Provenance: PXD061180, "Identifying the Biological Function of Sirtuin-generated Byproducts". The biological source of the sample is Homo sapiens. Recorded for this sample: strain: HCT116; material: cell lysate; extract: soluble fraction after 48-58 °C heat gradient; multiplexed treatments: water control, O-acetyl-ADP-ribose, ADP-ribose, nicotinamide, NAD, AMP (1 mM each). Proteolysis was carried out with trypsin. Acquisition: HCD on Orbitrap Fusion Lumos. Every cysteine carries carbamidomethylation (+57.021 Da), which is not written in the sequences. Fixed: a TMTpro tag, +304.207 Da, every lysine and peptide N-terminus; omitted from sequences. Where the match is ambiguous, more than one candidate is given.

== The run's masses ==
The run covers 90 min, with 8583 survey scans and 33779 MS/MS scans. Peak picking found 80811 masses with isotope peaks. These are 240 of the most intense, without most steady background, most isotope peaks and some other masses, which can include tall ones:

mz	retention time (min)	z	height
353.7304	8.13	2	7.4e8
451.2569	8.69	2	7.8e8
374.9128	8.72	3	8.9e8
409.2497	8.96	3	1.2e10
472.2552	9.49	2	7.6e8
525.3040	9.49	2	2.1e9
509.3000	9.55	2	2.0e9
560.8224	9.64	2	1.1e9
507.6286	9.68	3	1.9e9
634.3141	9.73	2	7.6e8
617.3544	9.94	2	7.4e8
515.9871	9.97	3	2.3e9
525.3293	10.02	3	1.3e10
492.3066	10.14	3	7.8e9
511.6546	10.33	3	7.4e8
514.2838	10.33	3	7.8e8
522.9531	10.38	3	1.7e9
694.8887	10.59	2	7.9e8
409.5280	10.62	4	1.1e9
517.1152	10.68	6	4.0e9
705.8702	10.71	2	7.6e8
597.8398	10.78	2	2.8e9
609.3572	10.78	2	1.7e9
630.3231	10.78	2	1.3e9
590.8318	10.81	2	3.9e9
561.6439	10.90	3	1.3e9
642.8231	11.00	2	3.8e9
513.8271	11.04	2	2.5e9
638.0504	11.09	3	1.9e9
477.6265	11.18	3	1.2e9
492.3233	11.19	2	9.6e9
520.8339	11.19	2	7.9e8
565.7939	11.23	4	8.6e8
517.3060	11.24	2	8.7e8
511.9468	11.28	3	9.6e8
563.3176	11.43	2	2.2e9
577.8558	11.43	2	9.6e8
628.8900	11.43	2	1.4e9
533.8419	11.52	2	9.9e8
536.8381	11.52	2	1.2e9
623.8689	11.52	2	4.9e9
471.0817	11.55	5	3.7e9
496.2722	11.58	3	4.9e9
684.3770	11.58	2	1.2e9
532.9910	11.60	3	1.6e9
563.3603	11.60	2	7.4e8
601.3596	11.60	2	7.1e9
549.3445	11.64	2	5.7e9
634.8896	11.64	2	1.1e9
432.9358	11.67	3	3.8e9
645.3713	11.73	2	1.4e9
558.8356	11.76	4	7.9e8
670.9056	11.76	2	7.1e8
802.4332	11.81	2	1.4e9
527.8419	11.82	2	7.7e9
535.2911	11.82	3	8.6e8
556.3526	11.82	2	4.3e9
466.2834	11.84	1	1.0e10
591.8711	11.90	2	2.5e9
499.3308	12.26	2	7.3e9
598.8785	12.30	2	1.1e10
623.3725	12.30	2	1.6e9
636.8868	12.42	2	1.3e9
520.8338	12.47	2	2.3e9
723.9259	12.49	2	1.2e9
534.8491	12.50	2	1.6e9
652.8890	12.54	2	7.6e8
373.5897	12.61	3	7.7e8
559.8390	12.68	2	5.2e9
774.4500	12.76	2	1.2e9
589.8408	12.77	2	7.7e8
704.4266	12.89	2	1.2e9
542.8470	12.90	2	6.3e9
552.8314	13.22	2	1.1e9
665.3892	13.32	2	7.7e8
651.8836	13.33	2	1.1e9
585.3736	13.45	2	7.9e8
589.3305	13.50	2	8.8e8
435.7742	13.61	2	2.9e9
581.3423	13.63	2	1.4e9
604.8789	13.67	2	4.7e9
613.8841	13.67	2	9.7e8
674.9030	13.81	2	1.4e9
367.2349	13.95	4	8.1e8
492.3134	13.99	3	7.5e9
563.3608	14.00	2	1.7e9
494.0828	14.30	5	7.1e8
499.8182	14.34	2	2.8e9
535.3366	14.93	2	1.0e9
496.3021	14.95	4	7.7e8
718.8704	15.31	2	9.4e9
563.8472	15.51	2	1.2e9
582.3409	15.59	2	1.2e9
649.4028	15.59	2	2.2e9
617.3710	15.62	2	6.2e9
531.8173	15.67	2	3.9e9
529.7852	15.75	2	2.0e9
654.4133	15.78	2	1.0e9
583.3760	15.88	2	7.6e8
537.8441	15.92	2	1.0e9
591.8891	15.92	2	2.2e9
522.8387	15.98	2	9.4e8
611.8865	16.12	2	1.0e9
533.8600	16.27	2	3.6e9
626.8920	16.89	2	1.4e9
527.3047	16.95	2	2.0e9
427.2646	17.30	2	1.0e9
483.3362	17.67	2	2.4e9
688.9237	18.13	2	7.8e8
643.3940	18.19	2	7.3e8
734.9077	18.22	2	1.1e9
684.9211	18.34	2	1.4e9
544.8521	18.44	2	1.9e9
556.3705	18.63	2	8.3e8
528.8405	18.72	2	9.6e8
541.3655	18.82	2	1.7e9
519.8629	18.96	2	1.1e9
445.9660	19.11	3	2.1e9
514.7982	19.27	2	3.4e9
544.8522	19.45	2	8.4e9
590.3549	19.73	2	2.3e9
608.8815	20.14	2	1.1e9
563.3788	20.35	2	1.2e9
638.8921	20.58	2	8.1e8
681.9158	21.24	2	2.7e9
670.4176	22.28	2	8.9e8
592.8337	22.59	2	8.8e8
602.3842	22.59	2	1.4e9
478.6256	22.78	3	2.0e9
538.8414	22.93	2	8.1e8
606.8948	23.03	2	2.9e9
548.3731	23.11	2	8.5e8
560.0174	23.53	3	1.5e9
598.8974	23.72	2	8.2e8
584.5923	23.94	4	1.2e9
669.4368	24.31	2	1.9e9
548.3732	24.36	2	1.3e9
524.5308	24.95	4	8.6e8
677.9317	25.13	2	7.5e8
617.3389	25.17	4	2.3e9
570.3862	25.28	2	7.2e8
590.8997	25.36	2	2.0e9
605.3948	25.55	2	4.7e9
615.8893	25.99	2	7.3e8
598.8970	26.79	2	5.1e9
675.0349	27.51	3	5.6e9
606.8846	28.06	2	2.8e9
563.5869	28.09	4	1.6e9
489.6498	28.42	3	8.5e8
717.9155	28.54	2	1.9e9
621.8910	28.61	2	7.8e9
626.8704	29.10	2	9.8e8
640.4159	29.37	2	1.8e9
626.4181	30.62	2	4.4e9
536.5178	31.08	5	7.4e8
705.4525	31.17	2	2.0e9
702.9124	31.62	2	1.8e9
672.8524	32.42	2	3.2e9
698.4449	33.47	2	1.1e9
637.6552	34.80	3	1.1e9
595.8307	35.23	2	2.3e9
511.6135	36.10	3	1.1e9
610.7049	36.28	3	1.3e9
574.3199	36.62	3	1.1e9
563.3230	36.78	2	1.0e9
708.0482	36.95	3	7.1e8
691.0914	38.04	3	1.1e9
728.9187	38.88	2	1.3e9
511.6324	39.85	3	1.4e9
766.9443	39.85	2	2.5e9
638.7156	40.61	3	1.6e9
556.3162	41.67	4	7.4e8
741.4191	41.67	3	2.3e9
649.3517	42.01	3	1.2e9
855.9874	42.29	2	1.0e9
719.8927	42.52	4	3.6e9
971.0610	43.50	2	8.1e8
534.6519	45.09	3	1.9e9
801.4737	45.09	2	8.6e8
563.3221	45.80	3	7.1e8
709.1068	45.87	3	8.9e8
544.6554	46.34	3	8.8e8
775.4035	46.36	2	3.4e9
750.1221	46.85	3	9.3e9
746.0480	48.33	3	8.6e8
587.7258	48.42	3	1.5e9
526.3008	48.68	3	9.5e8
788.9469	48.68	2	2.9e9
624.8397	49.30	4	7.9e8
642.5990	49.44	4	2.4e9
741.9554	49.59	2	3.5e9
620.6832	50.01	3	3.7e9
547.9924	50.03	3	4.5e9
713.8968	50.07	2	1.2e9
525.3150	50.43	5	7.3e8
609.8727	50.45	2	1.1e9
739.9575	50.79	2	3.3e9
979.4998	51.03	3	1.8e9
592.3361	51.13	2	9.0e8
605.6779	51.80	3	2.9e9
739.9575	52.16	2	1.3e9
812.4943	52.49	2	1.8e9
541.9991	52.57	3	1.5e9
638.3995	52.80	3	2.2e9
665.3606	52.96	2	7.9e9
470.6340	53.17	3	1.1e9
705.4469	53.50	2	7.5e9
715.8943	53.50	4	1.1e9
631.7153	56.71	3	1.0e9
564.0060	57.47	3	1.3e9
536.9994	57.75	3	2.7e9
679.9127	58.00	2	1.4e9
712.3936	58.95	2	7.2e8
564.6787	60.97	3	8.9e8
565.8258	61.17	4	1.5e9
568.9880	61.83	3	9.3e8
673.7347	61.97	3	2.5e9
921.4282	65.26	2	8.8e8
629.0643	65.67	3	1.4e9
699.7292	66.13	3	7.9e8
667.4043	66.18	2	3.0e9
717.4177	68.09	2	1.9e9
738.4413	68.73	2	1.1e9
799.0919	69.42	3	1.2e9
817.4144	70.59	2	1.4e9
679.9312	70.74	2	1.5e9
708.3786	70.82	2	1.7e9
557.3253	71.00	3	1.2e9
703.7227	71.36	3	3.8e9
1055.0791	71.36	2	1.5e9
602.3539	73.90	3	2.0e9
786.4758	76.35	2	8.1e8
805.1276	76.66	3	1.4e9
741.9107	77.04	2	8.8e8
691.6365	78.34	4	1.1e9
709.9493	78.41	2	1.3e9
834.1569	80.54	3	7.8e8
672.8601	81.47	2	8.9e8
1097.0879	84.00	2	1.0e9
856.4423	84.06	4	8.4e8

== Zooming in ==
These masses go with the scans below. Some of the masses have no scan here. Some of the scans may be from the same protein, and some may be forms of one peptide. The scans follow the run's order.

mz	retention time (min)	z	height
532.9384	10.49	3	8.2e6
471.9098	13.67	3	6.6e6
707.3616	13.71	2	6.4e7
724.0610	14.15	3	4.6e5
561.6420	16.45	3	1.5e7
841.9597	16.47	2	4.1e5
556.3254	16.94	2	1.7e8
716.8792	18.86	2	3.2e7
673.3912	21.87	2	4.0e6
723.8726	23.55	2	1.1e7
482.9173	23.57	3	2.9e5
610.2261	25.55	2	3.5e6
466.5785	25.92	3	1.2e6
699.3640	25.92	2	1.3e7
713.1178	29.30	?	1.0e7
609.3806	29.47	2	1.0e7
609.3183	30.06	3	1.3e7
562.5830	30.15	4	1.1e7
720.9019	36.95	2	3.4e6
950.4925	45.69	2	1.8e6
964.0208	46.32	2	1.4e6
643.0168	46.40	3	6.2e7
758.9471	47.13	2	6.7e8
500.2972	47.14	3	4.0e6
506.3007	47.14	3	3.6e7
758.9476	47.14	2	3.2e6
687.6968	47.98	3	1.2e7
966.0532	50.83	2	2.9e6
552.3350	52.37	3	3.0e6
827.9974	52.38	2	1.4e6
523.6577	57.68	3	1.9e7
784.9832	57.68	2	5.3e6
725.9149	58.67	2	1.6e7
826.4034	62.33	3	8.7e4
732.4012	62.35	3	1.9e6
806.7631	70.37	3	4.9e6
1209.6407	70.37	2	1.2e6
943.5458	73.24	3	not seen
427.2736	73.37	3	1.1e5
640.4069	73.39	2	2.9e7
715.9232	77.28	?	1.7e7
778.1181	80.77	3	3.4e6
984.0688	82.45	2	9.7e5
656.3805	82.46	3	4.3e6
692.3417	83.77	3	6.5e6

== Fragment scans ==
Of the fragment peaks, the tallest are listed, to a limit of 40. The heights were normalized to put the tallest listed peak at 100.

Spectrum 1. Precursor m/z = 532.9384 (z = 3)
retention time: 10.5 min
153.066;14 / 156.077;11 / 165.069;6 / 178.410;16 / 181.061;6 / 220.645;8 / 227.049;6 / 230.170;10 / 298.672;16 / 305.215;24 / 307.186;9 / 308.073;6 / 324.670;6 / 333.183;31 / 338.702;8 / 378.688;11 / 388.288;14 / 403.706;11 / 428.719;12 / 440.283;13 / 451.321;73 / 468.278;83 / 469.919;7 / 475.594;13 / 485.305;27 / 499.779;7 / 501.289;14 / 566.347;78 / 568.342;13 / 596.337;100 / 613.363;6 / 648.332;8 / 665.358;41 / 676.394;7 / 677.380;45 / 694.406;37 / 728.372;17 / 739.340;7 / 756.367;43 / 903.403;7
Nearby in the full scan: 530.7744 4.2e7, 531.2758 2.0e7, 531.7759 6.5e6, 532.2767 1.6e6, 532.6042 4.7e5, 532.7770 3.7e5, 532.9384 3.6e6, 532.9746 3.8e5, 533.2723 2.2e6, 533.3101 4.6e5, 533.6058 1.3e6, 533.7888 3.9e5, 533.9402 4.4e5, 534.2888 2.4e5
Rank 1: YQCM[Oxidation]QDK, almost certain
Marked peaks: intact tag (305.215), internal-CM[Oxidation] (308.073), y3-18^2 (338.702), a1 (440.283), y1 (451.321), b1 (468.278), y2 (566.347), a2 (568.342), b2 (596.337), y3-18 (676.394), y3-17 (677.380), y3 (694.406), a3 (728.372), b3-17 (739.340), b3 (756.367), b4 (903.403)

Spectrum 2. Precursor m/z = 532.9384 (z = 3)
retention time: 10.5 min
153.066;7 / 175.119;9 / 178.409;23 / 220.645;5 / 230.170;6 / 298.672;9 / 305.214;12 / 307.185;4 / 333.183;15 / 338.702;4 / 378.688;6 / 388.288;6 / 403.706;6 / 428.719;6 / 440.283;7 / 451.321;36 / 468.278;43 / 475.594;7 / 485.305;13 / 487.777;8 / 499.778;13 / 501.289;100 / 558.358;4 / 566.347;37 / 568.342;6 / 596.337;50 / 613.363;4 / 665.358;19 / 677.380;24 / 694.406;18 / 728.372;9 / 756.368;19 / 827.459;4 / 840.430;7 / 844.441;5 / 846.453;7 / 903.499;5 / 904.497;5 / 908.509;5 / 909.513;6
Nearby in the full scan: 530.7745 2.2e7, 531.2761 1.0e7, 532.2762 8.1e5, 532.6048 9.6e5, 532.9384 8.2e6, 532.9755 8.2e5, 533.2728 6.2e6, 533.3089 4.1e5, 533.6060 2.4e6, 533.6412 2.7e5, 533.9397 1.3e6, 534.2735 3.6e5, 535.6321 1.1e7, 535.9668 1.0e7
Same precursor as scan 1 and at about the same time. The peaks in common include scan 1's b1, b2, b3, y1, y2 and y3.
Rank 1: YQCM[Oxidation]QDK, almost certain
Marked peaks: intact tag (305.214), y3-18^2 (338.702), a1 (440.283), y1 (451.321), b1 (468.278), y2 (566.347), a2 (568.342), b2 (596.337), y3-17 (677.380), y3 (694.406), a3 (728.372), b3 (756.368)

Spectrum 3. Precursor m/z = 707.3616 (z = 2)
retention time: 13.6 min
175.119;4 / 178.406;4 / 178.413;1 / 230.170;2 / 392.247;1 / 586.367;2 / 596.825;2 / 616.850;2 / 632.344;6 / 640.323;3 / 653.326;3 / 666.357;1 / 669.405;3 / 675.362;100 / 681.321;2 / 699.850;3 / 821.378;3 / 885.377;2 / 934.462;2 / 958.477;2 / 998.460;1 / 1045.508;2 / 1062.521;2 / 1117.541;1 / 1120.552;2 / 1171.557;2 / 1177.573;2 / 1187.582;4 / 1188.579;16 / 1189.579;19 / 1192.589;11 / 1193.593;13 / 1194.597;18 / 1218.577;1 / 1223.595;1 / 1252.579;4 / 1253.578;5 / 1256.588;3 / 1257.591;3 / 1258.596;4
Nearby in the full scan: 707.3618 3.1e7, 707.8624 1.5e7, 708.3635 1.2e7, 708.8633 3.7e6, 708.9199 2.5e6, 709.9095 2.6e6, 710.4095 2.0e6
Rank 1: SCEM[Oxidation]GLQLR, highly likely
Marked peaks: y1 (175.119), b1 (392.247), y5 (586.367), a3 (653.326), y6-64 (669.405), precursor-64^2 (675.362), b3 (681.321), b5-64 (821.378), b5 (885.377), b6-64 (934.462), y8-64 (958.477), b6 (998.460), b7-64 (1062.521)

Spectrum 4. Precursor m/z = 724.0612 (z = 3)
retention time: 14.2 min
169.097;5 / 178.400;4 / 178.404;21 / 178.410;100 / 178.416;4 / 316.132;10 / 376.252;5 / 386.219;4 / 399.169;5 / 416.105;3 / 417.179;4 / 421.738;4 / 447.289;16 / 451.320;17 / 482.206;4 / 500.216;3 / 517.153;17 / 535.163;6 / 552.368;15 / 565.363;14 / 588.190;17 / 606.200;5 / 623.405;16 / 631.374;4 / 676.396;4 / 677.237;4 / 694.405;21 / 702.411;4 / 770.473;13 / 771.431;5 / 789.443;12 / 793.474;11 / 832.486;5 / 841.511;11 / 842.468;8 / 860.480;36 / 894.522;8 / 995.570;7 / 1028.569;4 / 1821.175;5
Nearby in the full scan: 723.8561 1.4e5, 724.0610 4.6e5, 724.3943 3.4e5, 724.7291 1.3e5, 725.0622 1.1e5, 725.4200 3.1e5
Rank 1: AAPSASAPAM[Oxidation]TTVENK, almost certain
Marked peaks: internal-PAM[Oxidation] (316.132), b1 (376.252), internal-PAM[Oxidation]T (417.179), b2 (447.289), y1 (451.320), y2 (565.363), b4 (631.374), y3-18 (676.396), y3 (694.405), b5 (702.411), b6-18 (771.431), b6 (789.443), y4 (793.474), a7 (832.486), b7-18 (842.468), b7 (860.480), y5 (894.522), y6 (995.570), b9 (1028.569)

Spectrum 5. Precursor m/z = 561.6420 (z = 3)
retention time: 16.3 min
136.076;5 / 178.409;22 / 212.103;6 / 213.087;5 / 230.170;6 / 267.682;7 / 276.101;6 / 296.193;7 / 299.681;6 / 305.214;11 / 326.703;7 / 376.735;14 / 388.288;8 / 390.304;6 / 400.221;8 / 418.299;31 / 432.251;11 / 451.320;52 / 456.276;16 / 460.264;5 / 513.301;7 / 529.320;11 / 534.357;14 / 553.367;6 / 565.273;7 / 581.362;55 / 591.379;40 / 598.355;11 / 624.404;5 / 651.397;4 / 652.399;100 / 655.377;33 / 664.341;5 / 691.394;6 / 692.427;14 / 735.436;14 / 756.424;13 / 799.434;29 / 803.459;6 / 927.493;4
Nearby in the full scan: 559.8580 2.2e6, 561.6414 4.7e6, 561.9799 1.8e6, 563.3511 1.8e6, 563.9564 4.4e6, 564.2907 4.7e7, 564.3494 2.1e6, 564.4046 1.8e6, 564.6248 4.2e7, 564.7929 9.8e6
Rank 1: LYAM[Oxidation]QTGM[Oxidation]K, almost certain
Marked peaks: imm Y (136.076), y2-64^2 (267.682), internal-M[Oxidation]Q (276.101), y2^2 (299.681), intact tag (305.214), a1 (390.304), b1 (418.299), y1 (451.320), y2-64 (534.357), a2 (553.367), b2 (581.362), y3-64 (591.379), y2 (598.355), a3 (624.404), b3 (652.399), y3 (655.377), y4-64 (692.427), b4-64 (735.436), y4 (756.424), b4 (799.434), b5 (927.493)

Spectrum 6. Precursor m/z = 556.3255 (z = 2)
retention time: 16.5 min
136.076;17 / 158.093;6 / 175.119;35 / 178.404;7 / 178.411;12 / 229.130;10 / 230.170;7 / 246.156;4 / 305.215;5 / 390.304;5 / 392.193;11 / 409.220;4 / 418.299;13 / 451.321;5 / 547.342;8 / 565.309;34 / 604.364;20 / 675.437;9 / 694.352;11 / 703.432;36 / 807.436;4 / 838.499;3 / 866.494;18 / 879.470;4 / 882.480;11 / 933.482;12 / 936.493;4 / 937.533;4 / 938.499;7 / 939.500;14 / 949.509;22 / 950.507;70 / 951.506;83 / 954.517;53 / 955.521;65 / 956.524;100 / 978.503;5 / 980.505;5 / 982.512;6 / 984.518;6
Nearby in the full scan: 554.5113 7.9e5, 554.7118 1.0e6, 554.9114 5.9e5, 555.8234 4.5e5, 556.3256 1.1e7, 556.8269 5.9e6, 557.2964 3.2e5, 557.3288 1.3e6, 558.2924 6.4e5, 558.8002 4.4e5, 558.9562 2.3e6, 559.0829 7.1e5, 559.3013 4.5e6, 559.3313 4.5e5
Rank 1: IEGVYAR, almost certain
Marked peaks: imm Y (136.076), y1-17 (158.093), y1 (175.119), y2-17 (229.130), y2 (246.156), intact tag (305.215), a1 (390.304), y3-17 (392.193), y3 (409.220), b1 (418.299), b2 (547.342), y5 (565.309), b3 (604.364), a4 (675.437), y6 (694.352), b4 (703.432), a5 (838.499), b5 (866.494), b6 (937.533)

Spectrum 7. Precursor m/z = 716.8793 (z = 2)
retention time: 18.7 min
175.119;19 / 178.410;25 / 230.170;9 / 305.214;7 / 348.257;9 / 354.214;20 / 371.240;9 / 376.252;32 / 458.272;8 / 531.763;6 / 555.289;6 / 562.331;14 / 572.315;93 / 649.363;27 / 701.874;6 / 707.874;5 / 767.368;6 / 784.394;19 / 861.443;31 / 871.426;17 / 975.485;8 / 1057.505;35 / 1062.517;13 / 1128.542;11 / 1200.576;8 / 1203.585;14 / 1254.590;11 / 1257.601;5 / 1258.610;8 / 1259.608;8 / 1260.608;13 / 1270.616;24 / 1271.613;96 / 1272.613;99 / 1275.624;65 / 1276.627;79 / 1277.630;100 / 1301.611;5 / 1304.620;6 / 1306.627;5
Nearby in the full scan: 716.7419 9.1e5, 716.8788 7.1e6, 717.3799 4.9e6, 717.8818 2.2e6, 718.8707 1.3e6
Rank 1: AWSPDNSPVR, almost certain
Marked peaks: y1 (175.119), intact tag (305.214), a1 (348.257), y3-17 (354.214), y3 (371.240), b1 (376.252), y4 (458.272), y5-17 (555.289), b2 (562.331), y5 (572.315), b3 (649.363), precursor-18^2 (707.874), y7-17 (767.368), y7 (784.394), b5 (861.443), y8 (871.426), b6 (975.485), y9 (1057.505), b7 (1062.517)

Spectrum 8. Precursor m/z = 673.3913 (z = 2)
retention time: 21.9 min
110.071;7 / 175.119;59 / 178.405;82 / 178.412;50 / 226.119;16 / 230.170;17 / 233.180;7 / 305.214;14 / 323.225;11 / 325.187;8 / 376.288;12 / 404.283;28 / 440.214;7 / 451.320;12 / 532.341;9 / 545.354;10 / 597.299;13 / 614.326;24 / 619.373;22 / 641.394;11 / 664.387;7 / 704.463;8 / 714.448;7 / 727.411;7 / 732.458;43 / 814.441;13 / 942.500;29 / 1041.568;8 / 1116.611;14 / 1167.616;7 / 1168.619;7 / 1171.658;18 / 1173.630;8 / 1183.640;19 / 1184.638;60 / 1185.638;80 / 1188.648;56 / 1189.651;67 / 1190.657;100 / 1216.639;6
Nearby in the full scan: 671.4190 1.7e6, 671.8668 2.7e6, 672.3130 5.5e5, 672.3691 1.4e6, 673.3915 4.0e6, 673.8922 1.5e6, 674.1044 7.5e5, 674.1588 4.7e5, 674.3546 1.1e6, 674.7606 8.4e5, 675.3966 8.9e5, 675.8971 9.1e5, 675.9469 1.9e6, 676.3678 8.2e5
Rank 1: VQSLPQVDR, almost certain
Marked peaks: y1 (175.119), intact tag (305.214), internal-PQV (325.187), a1 (376.288), b1 (404.283), internal-PQVD (440.214), b2 (532.341), y5-17 (597.299), y5 (614.326), b3 (619.373), precursor-18^2 (664.387), a4 (704.463), b4-18 (714.448), y6 (727.411), b4 (732.458), y7 (814.441), y8 (942.500), b8 (1171.658)

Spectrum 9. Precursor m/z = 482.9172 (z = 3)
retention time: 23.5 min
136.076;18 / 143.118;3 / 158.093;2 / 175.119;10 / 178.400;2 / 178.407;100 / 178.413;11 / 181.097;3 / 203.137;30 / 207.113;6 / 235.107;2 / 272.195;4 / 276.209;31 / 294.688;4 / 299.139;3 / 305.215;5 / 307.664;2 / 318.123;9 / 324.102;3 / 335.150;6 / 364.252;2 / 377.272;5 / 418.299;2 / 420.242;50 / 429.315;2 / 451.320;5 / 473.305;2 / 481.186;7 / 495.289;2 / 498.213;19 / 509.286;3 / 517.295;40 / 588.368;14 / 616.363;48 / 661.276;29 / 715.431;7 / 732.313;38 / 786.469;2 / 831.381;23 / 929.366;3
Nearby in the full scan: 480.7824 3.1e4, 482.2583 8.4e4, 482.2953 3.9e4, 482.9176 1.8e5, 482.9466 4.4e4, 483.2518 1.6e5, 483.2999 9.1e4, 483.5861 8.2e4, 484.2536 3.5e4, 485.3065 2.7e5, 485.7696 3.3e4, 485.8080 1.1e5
Rank 1: DPVVAYYCR, almost certain
Marked peaks: imm Y (136.076), y1-17 (158.093), y1 (175.119), internal-AY-28 (207.113), internal-AY (235.107), intact tag (305.215), y2-17 (318.123), internal-YC (324.102), y2 (335.150), b1 (420.242), y3-17 (481.186), y3 (498.213), b2 (517.295), a3 (588.368), b3 (616.363), y4 (661.276), b4 (715.431), y5 (732.313), b5 (786.469), y6 (831.381)

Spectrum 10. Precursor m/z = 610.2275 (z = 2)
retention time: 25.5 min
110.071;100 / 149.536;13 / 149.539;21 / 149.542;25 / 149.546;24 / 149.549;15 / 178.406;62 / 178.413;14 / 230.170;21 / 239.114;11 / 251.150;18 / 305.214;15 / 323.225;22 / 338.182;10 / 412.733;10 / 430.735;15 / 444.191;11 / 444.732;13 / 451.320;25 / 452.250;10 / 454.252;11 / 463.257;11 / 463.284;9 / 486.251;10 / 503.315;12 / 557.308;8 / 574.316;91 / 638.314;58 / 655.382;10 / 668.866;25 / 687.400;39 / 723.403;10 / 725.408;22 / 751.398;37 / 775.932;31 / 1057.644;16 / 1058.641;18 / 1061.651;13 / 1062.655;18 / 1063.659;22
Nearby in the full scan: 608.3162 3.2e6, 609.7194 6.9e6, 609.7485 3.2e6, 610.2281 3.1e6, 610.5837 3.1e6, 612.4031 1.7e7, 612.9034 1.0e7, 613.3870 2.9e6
Rank 1: no confident match

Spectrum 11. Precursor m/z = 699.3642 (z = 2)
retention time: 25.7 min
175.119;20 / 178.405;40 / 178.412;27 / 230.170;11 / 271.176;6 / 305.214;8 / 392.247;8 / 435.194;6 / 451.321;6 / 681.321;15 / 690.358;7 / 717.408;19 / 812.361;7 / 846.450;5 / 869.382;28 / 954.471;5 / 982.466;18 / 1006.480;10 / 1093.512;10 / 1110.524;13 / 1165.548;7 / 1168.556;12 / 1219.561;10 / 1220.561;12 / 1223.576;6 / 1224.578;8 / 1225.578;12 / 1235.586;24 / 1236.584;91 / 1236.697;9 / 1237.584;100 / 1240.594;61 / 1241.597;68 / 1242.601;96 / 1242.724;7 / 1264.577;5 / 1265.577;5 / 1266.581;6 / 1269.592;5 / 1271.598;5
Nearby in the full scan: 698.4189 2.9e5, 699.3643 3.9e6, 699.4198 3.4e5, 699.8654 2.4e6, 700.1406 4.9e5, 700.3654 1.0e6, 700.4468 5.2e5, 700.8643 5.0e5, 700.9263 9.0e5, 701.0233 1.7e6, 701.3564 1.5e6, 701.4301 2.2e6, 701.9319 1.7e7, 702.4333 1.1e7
Compared with scan 3, the neutral mass is about 15.99 Da lighter. The peaks in common include scan 3's b1, b3 and y1. Moved by the same mass: scan 3's b5 to 869.382, b6 to 982.466.
Rank 1: SCEMGLQLR, almost certain
Marked peaks: y1 (175.119), y2-17 (271.176), intact tag (305.214), b1 (392.247), b3 (681.321), precursor-18^2 (690.358), y6 (717.408), b4 (812.361), y7 (846.450), b5 (869.382), a6 (954.471), b6 (982.466), y8 (1006.480), b7 (1110.524)

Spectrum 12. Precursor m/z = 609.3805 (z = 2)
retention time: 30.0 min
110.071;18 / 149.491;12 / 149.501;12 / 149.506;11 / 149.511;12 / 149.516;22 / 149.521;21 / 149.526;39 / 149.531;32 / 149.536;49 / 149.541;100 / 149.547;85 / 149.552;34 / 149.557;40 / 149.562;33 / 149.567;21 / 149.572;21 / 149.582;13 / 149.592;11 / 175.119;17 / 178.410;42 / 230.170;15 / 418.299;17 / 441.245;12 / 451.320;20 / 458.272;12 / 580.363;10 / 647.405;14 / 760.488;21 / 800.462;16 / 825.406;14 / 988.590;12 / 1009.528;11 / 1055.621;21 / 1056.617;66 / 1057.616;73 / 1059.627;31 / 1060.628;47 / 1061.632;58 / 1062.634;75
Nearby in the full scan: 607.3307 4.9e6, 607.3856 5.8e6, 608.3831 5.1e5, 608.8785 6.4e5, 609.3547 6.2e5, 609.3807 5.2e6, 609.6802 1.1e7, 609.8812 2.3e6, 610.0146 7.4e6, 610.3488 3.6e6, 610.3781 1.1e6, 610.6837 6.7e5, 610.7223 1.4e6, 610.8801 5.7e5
Rank 1: LQTLPVSR, highly likely
Marked peaks: y1 (175.119), b1 (418.299), y4-17 (441.245), y4 (458.272), b3 (647.405), b4 (760.488), y7 (800.462)

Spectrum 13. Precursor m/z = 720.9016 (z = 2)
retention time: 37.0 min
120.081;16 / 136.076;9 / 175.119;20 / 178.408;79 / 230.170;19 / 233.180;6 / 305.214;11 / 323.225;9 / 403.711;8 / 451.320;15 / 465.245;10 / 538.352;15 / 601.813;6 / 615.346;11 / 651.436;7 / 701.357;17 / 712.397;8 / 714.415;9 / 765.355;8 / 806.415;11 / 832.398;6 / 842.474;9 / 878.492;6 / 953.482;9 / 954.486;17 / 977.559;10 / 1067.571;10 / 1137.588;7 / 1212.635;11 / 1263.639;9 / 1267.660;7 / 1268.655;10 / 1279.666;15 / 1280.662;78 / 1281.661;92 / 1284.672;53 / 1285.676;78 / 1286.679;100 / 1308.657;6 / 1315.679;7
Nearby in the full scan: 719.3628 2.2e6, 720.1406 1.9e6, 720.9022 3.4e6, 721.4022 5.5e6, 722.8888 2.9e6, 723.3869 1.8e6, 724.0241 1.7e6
Rank 1: CVNQFIISR, more likely than not
Marked peaks: imm F (120.081), y1 (175.119), intact tag (305.214), b1 (465.245), precursor-17^2 (712.397), b4 (806.415), b5 (953.482)

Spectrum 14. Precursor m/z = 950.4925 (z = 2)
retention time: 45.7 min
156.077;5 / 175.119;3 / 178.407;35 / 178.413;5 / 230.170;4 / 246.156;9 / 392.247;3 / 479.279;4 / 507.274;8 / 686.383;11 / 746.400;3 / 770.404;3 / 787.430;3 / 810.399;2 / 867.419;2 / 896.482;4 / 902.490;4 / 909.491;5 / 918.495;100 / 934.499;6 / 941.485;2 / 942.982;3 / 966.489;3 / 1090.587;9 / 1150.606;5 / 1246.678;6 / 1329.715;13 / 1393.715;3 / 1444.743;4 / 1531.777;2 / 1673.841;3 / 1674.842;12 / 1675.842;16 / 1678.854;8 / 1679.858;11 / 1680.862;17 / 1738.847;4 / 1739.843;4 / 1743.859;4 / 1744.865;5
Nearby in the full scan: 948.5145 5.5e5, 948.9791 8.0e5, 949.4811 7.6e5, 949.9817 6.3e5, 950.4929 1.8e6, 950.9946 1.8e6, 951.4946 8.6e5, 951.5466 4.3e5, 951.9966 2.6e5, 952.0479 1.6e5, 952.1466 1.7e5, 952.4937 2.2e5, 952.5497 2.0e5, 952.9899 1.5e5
Rank 1: SDM[Oxidation]GVGVFTPTIEAR, almost certain
Marked peaks: y1 (175.119), y2 (246.156), b1 (392.247), a2 (479.279), b2 (507.274), y6 (686.383), b5-64 (746.400), y7-17 (770.404), y7 (787.430), b5 (810.399), b6 (867.419), b7-64 (902.490), precursor-64^2 (918.495), y8 (934.499), precursor-18^2 (941.485), b7 (966.489), y10 (1090.587), b9-64 (1150.606), y12 (1246.678), y13-64 (1329.715), y13 (1393.715), y14-64 (1444.743)

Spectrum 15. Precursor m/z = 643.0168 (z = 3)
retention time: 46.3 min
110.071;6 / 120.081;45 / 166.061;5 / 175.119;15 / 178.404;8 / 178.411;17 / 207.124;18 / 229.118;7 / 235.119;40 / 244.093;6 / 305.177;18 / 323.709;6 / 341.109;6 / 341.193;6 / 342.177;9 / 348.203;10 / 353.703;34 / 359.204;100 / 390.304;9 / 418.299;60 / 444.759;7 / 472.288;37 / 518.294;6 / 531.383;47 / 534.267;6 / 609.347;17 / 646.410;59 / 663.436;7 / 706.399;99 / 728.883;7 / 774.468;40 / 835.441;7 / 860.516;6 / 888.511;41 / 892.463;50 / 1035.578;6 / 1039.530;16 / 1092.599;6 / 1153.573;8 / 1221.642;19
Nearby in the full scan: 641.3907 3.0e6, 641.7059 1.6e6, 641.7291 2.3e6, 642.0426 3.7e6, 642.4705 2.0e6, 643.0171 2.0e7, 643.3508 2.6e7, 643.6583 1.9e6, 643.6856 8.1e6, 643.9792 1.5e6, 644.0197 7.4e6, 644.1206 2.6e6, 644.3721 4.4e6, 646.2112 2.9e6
Rank 1: ILDQNFGEPHIPSR, almost certain
Marked peaks: imm H (110.071), imm F (120.081), y1 (175.119), internal-PH-28 (207.124), internal-LD (229.118), internal-PH (235.119), internal-DQ (244.093), y5^2 (305.177), y3-18 (341.193), y3-17 (342.177), internal-PHI (348.203), y6^2 (353.703), y3 (359.204), a1 (390.304), b1 (418.299), y4 (472.288), b2 (531.383), y5 (609.347), b3 (646.410), y6 (706.399), b4 (774.468), y7 (835.441), a5 (860.516), b5 (888.511), y8 (892.463), b6 (1035.578), y9 (1039.530), b7 (1092.599), y10 (1153.573), b8 (1221.642)

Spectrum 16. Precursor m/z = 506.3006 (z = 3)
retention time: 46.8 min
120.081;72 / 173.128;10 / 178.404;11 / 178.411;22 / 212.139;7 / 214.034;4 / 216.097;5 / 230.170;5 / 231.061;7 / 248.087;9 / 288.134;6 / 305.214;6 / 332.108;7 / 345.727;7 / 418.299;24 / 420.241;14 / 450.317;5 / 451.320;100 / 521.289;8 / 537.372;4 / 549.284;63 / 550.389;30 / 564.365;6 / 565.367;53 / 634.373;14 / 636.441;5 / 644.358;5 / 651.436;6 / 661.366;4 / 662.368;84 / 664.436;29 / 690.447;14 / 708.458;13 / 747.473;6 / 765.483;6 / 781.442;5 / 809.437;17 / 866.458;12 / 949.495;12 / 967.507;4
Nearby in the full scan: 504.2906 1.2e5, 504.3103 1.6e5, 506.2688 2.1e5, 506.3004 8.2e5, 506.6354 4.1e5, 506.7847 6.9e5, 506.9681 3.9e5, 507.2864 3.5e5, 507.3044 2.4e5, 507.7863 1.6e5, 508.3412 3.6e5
Rank 1: DELFGTVK, almost certain
Marked peaks: imm F (120.081), intact tag (305.214), y4-18^2 (345.727), b1 (420.241), y1 (451.320), a2 (521.289), b2 (549.284), y2 (550.389), a3 (634.373), b3-18 (644.358), y3 (651.436), b3 (662.368), y4-18 (690.447), y4 (708.458), a4 (781.442), b4 (809.437), b5 (866.458), b6-18 (949.495), b6 (967.507)

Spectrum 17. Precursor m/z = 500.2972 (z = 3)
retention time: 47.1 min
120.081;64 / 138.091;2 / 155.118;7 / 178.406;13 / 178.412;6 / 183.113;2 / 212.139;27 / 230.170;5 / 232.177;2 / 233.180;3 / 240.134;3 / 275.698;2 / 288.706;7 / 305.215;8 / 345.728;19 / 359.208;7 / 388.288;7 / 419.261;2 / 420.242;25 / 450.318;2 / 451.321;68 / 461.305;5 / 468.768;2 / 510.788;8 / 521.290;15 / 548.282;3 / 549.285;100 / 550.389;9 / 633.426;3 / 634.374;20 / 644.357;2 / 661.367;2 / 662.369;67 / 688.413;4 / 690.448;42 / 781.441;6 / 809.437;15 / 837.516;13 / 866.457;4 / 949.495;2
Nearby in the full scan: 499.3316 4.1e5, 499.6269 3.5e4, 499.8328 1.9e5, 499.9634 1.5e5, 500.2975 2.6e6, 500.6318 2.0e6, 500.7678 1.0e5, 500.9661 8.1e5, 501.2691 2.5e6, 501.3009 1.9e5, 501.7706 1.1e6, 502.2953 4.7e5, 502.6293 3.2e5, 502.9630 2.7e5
Against scan 16, this peptide measures about 18.01 Da lighter. Recurring here: that scan's b1, b2, b3, b4, b5, y1 and y2. Shifted by that mass: that scan's b6 to 949.495, y3 to 633.426, y4 to 690.448.
Rank 1: DELFGT[Dehydrated]VK, highly likely
Marked peaks: imm F (120.081), internal-T[Dehydrated]V-28 (155.118), internal-T[Dehydrated]V (183.113), internal-GT[Dehydrated]V (240.134), y2^2 (275.698), intact tag (305.215), y4^2 (345.728), y5^2 (419.261), b1 (420.242), y1 (451.321), a2 (521.290), b2 (549.285), y2 (550.389), y3 (633.426), a3 (634.374), b3-18 (644.357), b3 (662.369), y4 (690.448), a4 (781.441), b4 (809.437), y5 (837.516), b5 (866.457), b6 (949.495)

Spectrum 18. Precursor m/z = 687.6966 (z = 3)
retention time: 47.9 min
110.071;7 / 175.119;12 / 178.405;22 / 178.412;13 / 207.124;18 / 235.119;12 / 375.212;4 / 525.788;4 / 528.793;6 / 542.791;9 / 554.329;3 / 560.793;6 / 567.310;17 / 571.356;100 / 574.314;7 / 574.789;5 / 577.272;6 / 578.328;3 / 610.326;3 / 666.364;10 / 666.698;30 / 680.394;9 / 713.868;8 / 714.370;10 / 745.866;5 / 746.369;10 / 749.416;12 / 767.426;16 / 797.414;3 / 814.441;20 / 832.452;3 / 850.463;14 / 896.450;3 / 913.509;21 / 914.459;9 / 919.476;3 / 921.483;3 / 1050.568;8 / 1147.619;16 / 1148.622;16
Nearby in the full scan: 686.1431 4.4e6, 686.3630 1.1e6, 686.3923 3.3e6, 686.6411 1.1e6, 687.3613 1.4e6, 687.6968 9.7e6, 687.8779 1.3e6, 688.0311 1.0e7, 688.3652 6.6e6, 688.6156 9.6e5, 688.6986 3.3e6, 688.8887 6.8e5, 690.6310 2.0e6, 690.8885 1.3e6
Rank 1: FDLSM[Oxidation]PHVQDPSLVR, almost certain
Marked peaks: imm H (110.071), y1 (175.119), internal-PH-28 (207.124), internal-PH (235.119), y9^2 (525.788), y5-17 (554.329), b2 (567.310), y5 (571.356), y10^2 (574.314), b7^2 (574.789), internal-PHVQD (577.272), precursor-64^3 (666.364), b3 (680.394), b10^2 (745.866), b10^2 M+1 (746.369), b4-18 (749.416), b4 (767.426), y7-17 (797.414), y7 (814.441), b5-64 (850.463), b5-18 (896.450), y8 (913.509), b5 (914.459), y9 (1050.568), y10 (1147.619), y10 M+1 (1148.622)

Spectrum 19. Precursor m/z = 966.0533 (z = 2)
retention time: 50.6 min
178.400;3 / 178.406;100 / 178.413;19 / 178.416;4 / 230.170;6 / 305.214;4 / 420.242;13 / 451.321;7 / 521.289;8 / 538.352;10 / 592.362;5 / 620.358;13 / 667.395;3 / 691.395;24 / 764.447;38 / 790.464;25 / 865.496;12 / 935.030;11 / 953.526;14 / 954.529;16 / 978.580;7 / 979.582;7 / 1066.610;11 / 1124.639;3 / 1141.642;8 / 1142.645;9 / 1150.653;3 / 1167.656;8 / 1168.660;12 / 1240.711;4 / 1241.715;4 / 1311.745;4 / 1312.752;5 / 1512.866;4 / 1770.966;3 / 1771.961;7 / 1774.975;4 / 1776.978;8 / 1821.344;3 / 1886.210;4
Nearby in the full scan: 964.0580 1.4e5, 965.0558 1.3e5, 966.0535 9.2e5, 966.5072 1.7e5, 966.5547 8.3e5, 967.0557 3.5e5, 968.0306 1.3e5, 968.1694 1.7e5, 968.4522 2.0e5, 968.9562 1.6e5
Rank 1: DTVAVYLTPESK, almost certain
Marked peaks: intact tag (305.214), b1 (420.242), y1 (451.321), b2 (521.289), y2 (538.352), a3 (592.362), b3 (620.358), y3 (667.395), b4 (691.395), y4 (764.447), b5 (790.464), y5 (865.496), b6 (953.526), b6 M+1 (954.529), y6 (978.580), y6 M+1 (979.582), b7 (1066.610), y7 (1141.642), y7 M+1 (1142.645), b8 (1167.656), b8 M+1 (1168.660), y8 (1240.711), y8 M+1 (1241.715), y9 (1311.745), y9 M+1 (1312.752)

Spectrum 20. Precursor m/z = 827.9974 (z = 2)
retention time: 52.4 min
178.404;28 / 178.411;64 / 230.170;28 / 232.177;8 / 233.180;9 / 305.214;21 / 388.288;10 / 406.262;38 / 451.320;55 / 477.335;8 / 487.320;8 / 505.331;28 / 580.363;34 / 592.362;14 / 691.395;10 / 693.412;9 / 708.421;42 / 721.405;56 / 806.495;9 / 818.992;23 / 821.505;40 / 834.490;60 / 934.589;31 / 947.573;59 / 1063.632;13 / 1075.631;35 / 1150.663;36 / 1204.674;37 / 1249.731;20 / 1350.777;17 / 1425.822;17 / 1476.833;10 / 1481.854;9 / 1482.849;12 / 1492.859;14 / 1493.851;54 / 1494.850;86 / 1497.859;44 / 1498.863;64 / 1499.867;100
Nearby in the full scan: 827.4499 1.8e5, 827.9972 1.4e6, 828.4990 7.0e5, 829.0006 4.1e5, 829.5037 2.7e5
Rank 1: TVSELLQEK, almost certain
Marked peaks: intact tag (305.214), b1 (406.262), y1 (451.320), a2 (477.335), b2-18 (487.320), b2 (505.331), y2 (580.363), b3 (592.362), y3-17 (691.395), a4 (693.412), y3 (708.421), b4 (721.405), a5 (806.495), precursor-18^2 (818.992), y4 (821.505), b5 (834.490), y5 (934.589), b6 (947.573), y6 (1063.632), b7 (1075.631), y7 (1150.663), b8 (1204.674), y8 (1249.731)

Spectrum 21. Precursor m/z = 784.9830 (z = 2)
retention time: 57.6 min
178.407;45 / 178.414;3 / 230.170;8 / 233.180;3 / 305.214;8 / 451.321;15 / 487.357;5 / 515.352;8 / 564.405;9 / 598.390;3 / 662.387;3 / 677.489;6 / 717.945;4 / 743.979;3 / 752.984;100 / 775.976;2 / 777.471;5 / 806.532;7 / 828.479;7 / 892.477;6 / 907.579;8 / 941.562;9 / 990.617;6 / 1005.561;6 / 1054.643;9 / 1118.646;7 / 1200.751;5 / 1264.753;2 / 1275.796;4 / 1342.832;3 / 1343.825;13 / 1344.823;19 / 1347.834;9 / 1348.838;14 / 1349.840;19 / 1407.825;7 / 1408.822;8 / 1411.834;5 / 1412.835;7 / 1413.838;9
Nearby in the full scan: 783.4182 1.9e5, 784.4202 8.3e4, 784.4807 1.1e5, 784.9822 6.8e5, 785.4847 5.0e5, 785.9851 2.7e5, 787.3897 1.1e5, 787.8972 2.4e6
Rank 1: PLM[Oxidation]TELLK, almost certain
Marked peaks: intact tag (305.214), y1 (451.321), a2 (487.357), b2 (515.352), y2 (564.405), b3-64 (598.390), b3 (662.387), y3 (677.489), precursor-64^2 (752.984), precursor-18^2 (775.976), y4 (806.532), b5-64 (828.479), b5 (892.477), y5 (907.579), b6-64 (941.562), y6-64 (990.617), b6 (1005.561), b7-64 (1054.643), b7 (1118.646)

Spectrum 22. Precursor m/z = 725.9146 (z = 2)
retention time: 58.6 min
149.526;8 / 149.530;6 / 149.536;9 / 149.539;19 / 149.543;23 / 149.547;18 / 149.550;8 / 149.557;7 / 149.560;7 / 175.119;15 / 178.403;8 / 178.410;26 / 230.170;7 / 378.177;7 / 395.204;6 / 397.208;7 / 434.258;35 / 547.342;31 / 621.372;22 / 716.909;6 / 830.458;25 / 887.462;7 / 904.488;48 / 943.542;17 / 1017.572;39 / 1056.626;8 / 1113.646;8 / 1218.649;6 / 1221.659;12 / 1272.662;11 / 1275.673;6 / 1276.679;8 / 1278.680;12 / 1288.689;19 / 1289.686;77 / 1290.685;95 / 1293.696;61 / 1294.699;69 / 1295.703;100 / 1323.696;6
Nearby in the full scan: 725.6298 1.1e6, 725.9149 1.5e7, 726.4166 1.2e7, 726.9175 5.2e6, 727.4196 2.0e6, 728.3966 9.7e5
Rank 1: ELPGELLGYR, almost certain
Marked peaks: y1 (175.119), y3-17 (378.177), y3 (395.204), internal-LPGE (397.208), b1 (434.258), b2 (547.342), y5 (621.372), precursor-18^2 (716.909), b5 (830.458), y8-17 (887.462), y8 (904.488), b6 (943.542), y9 (1017.572), b7 (1056.626), b8 (1113.646)

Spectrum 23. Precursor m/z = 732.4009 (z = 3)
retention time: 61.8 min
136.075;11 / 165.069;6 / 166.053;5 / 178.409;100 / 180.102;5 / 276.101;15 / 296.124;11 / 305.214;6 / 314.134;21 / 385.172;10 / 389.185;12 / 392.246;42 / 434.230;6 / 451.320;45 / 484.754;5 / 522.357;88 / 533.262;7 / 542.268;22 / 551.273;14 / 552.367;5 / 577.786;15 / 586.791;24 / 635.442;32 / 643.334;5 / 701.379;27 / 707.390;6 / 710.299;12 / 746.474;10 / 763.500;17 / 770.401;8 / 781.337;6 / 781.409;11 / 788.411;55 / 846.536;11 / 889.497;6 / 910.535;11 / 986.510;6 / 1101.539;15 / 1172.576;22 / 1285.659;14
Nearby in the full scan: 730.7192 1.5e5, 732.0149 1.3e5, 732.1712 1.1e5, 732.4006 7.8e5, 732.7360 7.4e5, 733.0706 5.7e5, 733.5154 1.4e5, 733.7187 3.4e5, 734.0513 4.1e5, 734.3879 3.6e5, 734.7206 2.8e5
Rank 1: SPPDSPTDALM[Oxidation]QLAK, almost certain
Marked peaks: internal-M[Oxidation]Q (276.101), internal-PTD-18 (296.124), intact tag (305.214), internal-PTD (314.134), internal-PTDA (385.172), internal-LM[Oxidation]Q (389.185), b1 (392.246), y1 (451.320), y2 (522.357), y3 (635.442), b4 (701.379), y4-17 (746.474), y4 (763.500), b5-18 (770.401), b5 (788.411), y5-64 (846.536), y5 (910.535), b7 (986.510), b8 (1101.539), b9 (1172.576), b10 (1285.659)

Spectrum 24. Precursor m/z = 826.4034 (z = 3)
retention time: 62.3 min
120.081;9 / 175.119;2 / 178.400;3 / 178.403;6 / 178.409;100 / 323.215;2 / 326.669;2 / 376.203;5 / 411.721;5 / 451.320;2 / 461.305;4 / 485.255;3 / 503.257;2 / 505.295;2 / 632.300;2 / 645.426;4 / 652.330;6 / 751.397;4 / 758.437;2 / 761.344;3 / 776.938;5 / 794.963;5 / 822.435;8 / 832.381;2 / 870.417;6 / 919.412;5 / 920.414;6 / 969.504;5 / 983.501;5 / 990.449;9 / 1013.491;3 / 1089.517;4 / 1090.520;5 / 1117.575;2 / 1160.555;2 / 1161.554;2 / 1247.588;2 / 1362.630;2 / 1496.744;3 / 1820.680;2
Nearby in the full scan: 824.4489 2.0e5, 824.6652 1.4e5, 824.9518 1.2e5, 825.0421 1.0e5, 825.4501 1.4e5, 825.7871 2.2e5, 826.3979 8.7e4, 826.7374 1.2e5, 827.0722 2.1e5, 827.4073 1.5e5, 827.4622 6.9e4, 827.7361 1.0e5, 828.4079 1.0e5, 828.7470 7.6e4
Rank 1: EAM[Oxidation]VAFFNSAVASAEEEQAR, almost certain
Marked peaks: imm F (120.081), y1 (175.119), y4 (503.257), b2 (505.295), y5 (632.300), b3 (652.330), b4 (751.397), b5-64 (758.437), y6 (761.344), b5 (822.435), y7 (832.381), y8 (919.412), y8 M+1 (920.414), b6 (969.504), y9 (990.449), y10 (1089.517), y10 M+1 (1090.520), y11 (1160.555), y11 M+1 (1161.554), y12 (1247.588)

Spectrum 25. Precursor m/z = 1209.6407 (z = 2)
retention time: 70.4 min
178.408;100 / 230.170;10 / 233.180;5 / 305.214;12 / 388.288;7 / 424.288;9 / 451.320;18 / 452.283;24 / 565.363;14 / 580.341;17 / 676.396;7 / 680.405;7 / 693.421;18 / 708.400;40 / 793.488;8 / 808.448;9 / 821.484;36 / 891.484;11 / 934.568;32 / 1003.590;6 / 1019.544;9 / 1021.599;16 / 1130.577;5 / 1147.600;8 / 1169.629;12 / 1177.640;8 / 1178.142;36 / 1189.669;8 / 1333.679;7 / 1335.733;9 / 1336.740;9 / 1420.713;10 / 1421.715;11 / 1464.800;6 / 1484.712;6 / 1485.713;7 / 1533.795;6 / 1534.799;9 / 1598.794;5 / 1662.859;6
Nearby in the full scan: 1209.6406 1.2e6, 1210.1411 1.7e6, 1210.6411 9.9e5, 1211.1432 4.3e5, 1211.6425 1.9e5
Rank 1: FQQILSWQQM[Oxidation]DQNK, almost certain
Marked peaks: intact tag (305.214), a1 (424.288), y1 (451.320), b1 (452.283), y2 (565.363), b2 (580.341), y3-17 (676.396), a3 (680.405), y3 (693.421), b3 (708.400), a4 (793.488), y4 (808.448), b4 (821.484), y5-64 (891.484), b5 (934.568), b6-18 (1003.590), y6-64 (1019.544), b6 (1021.599), y7-64 (1147.600), precursor-64^2 (1177.640), b7-18 (1189.669), y8-64 (1333.679), b8 (1335.733), b8 M+1 (1336.740), y9-64 (1420.713), y9-64 M+1 (1421.715), y9 (1484.712), y9 M+1 (1485.713), y10-64 (1533.795), y10-64 M+1 (1534.799)

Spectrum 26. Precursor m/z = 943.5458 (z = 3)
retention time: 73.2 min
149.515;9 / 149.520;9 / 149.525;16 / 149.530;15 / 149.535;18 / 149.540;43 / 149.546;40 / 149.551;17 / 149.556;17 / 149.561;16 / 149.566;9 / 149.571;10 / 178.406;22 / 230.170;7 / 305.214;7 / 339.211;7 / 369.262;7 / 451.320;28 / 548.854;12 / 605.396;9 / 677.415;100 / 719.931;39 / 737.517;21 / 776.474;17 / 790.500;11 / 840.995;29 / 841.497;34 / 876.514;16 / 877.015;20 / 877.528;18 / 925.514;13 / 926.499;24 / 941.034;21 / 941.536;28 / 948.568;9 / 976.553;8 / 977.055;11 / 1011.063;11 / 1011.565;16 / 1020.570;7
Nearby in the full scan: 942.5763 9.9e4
Rank 1: KPYVLNDLEAEASLPEK, almost certain
Marked peaks: intact tag (305.214), y3^2 (339.211), b1^2 (369.262), y1 (451.320), b4^2 (548.854), b5^2 (605.396), y3 (677.415), b7^2 (719.931), b1 (737.517), b8^2 (776.474), y4 (790.500), b9^2 (840.995), b9^2 M+1 (841.497), b10^2 (876.514), b10^2 M+1 (877.015), y5 (877.528), b11^2 (941.034), b11^2 M+1 (941.536), y6 (948.568), b12^2 (976.553), b12^2 M+1 (977.055), b13-18^2 (1011.063), b13-17^2 (1011.565)

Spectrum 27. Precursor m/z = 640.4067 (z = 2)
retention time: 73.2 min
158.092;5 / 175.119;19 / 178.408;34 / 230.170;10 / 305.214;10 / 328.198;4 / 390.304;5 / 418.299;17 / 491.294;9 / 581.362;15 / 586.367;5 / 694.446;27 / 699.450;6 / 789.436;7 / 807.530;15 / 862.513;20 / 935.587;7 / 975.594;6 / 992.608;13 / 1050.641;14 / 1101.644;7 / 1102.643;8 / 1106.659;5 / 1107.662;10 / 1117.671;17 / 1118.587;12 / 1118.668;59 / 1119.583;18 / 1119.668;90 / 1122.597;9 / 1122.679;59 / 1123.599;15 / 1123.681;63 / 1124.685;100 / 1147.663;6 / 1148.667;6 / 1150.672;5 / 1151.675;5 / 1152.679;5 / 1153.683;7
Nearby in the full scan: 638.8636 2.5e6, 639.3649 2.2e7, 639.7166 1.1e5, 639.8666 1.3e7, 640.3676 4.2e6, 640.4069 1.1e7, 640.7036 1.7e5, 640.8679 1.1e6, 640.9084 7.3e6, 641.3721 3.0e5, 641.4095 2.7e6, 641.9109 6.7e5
Rank 1: LYLLQGIR, almost certain
Marked peaks: y1-17 (158.092), y1 (175.119), intact tag (305.214), y3-17 (328.198), a1 (390.304), b1 (418.299), b2 (581.362), y5 (586.367), b3 (694.446), y6 (699.450), b4 (807.530), y7 (862.513), b5 (935.587), b6 (992.608)

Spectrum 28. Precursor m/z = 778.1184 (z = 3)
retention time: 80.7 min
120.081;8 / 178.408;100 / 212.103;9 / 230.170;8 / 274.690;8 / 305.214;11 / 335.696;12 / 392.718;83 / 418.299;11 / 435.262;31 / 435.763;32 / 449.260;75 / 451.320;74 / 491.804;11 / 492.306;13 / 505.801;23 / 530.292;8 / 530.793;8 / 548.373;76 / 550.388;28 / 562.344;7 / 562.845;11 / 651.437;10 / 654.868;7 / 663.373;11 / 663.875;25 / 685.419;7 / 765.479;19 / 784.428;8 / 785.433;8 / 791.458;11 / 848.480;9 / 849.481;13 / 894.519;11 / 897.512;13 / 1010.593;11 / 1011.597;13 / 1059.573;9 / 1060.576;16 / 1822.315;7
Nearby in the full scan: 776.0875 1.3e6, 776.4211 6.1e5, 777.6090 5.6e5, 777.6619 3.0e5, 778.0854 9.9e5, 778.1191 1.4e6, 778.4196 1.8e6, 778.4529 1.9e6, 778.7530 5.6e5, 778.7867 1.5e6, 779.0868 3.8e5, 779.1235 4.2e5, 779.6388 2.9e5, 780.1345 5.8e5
Rank 1: LHDNLIISDLENTVK, almost certain
Marked peaks: intact tag (305.214), b3^2 (335.696), b4^2 (392.718), b1 (418.299), b5^2 (449.260), y1 (451.320), b6^2 (505.801), y2 (550.388), b7^2 (562.344), y3 (651.437), b9^2 (663.373), y4 (765.479), b4 (784.428), y5 (894.519), b5 (897.512), b6 (1010.593), b6 M+1 (1011.597)

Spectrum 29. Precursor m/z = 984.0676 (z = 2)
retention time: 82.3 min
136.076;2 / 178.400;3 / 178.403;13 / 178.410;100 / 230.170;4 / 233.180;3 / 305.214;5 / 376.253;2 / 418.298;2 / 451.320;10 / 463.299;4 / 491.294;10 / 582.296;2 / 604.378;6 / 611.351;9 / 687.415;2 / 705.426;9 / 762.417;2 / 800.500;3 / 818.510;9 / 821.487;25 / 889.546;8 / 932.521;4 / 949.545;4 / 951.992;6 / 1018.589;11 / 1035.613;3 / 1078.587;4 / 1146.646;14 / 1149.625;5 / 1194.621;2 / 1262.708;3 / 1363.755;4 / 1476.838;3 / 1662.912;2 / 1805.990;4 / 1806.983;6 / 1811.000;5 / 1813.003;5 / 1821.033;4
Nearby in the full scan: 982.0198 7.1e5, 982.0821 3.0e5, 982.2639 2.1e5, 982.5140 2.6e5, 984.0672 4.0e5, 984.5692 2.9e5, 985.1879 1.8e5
Rank 1: WLTLAEQPICK, almost certain
Marked peaks: intact tag (305.214), y1 (451.320), a1 (463.299), b1 (491.294), b2 (604.378), y2 (611.351), b3-18 (687.415), b3 (705.426), b4-18 (800.500), b4 (818.510), y4 (821.487), b5 (889.546), y5-17 (932.521), y5 (949.545), b6 (1018.589), y6 (1078.587), b7 (1146.646), y7 (1149.625), y8 (1262.708), y9 (1363.755), y10 (1476.838)

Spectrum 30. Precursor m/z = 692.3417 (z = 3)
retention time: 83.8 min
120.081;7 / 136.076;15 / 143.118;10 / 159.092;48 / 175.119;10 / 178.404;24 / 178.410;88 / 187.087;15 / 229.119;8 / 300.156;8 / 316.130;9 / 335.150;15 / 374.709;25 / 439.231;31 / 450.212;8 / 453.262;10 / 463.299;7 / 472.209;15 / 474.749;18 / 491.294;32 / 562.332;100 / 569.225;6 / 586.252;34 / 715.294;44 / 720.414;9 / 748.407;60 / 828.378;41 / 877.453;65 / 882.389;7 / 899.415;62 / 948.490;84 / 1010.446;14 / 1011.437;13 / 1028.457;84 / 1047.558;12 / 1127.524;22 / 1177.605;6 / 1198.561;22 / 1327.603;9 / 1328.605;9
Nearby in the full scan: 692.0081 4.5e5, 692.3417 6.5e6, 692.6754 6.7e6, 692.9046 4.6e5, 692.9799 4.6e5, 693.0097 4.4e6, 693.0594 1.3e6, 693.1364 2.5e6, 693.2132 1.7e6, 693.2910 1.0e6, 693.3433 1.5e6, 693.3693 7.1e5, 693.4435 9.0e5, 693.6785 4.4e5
Rank 1: WAWEAVEALENHCR, almost certain
Marked peaks: imm W (159.092), y1 (175.119), internal-VE (229.119), internal-EAV (300.156), internal-WE (316.130), y2 (335.150), y7^2 (450.212), a1 (463.299), y3 (472.209), b1 (491.294), b2 (562.332), y4-17 (569.225), y4 (586.252), y5 (715.294), a3 (720.414), b3 (748.407), y6 (828.378), b4 (877.453), y7-17 (882.389), y7 (899.415), b5 (948.490), y8-18 (1010.446), y8-17 (1011.437), y8 (1028.457), b6 (1047.558), y9 (1127.524), y10 (1198.561), y11 (1327.603), y11 M+1 (1328.605)

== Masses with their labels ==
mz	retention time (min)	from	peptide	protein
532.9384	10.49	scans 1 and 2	YQCM[Oxidation]QDK	TNPO1
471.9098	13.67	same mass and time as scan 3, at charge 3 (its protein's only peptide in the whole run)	SCEM[Oxidation]GLQLR	EXOSC4 (rests on one peptide)
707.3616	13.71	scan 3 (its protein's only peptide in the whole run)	SCEM[Oxidation]GLQLR	EXOSC4 (rests on one peptide)
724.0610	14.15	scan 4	AAPSASAPAM[Oxidation]TTVENK	SPECC1L
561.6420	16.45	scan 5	LYAM[Oxidation]QTGM[Oxidation]K	VTA1
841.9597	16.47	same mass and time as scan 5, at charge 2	LYAM[Oxidation]QTGM[Oxidation]K	VTA1
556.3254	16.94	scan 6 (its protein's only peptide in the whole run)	IEGVYAR	RPL35A (rests on one peptide)
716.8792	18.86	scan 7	AWSPDNSPVR	TWF2
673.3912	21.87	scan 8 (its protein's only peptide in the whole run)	VQSLPQVDR	MMS19 (rests on one peptide)
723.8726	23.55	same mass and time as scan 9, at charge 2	DPVVAYYCR	VTA1
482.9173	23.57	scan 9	DPVVAYYCR	VTA1
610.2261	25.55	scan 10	not assigned	-
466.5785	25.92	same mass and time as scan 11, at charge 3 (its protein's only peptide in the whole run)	SCEMGLQLR	EXOSC4 (rests on one peptide)
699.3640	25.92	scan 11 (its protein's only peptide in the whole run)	SCEMGLQLR	EXOSC4 (rests on one peptide)
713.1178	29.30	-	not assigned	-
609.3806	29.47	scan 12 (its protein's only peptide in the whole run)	LQTLPVSR	RFT1 (rests on one peptide)
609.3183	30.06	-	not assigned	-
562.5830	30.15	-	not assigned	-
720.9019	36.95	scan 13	CVNQFIISR (uncertain)	TNPO1, if the peptide is right
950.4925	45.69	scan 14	SDM[Oxidation]GVGVFTPTIEAR	PTPRF
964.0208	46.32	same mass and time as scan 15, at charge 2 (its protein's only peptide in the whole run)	ILDQNFGEPHIPSR	PHACTR4 (rests on one peptide)
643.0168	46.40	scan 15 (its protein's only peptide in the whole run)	ILDQNFGEPHIPSR	PHACTR4 (rests on one peptide)
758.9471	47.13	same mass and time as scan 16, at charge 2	DELFGTVK	TWF2
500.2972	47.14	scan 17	DELFGT[Dehydrated]VK	TWF2
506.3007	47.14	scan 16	DELFGTVK	TWF2
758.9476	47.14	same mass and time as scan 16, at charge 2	DELFGTVK	TWF2
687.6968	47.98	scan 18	FDLSM[Oxidation]PHVQDPSLVR	PTPRF
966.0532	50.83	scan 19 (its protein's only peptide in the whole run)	DTVAVYLTPESK	EXOC2 (rests on one peptide)
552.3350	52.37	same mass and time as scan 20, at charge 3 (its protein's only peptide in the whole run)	TVSELLQEK	SNAPC4 (rests on one peptide)
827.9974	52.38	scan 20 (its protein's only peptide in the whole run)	TVSELLQEK	SNAPC4 (rests on one peptide)
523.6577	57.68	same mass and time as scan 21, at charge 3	PLM[Oxidation]TELLK	TNPO1 (or a close relative)
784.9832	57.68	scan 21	PLM[Oxidation]TELLK	TNPO1 (or a close relative)
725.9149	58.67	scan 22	ELPGELLGYR	PTPRF
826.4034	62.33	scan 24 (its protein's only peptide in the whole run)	EAM[Oxidation]VAFFNSAVASAEEEQAR	GOLGA2 (rests on one peptide)
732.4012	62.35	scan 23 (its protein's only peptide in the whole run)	SPPDSPTDALM[Oxidation]QLAK	TLN1 (rests on one peptide)
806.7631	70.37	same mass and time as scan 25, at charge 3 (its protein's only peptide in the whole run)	FQQILSWQQM[Oxidation]DQNK	LRSAM1 (rests on one peptide)
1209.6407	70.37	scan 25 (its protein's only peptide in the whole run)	FQQILSWQQM[Oxidation]DQNK	LRSAM1 (rests on one peptide)
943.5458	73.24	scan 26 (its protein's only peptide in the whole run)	KPYVLNDLEAEASLPEK	NOP16 (rests on one peptide)
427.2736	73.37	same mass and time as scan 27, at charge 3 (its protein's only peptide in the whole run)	LYLLQGIR	NUB1 (rests on one peptide)
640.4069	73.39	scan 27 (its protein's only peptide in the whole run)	LYLLQGIR	NUB1 (rests on one peptide)
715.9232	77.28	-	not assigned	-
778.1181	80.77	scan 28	LHDNLIISDLENTVK	SPECC1L
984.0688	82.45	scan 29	WLTLAEQPICK	TNPO1 (or a close relative)
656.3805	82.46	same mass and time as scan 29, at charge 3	WLTLAEQPICK	TNPO1 (or a close relative)
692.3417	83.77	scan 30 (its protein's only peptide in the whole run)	WAWEAVEALENHCR	MAN1A1 (rests on one peptide)

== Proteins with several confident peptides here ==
- Scans 1, 2, 21 and 29: 3 peptides of Transportin-1 (TNPO1, Q92973). These scans cover residues 288-298, 488-495 and 681-687 of its 898 residues. 2 of the peptides could also come from a close relative. Scan 13 may belong here too.
- Scans 4 and 28: 2 peptides of Cytospin-A (SPECC1L, Q69YQ0). These scans cover residues 82-97 and 705-719 of its 1117 residues.
- Scans 5 and 9: 2 peptides of Vacuolar protein sorting-associated protein VTA1 homolog (VTA1, Q9NP79). These scans cover residues 31-48 of its 307 residues.
- Scans 7, 16 and 17: 2 peptides of Twinfilin-2 (TWF2, Q6IBS0). These scans cover residues 87-96 and 119-126 of its 349 residues.
- Scans 14, 18 and 22: 3 peptides of Receptor-type tyrosine-protein phosphatase F (PTPRF, P10586). These scans cover residues 586-600, 845-854 and 1116-1130 of its 1907 residues.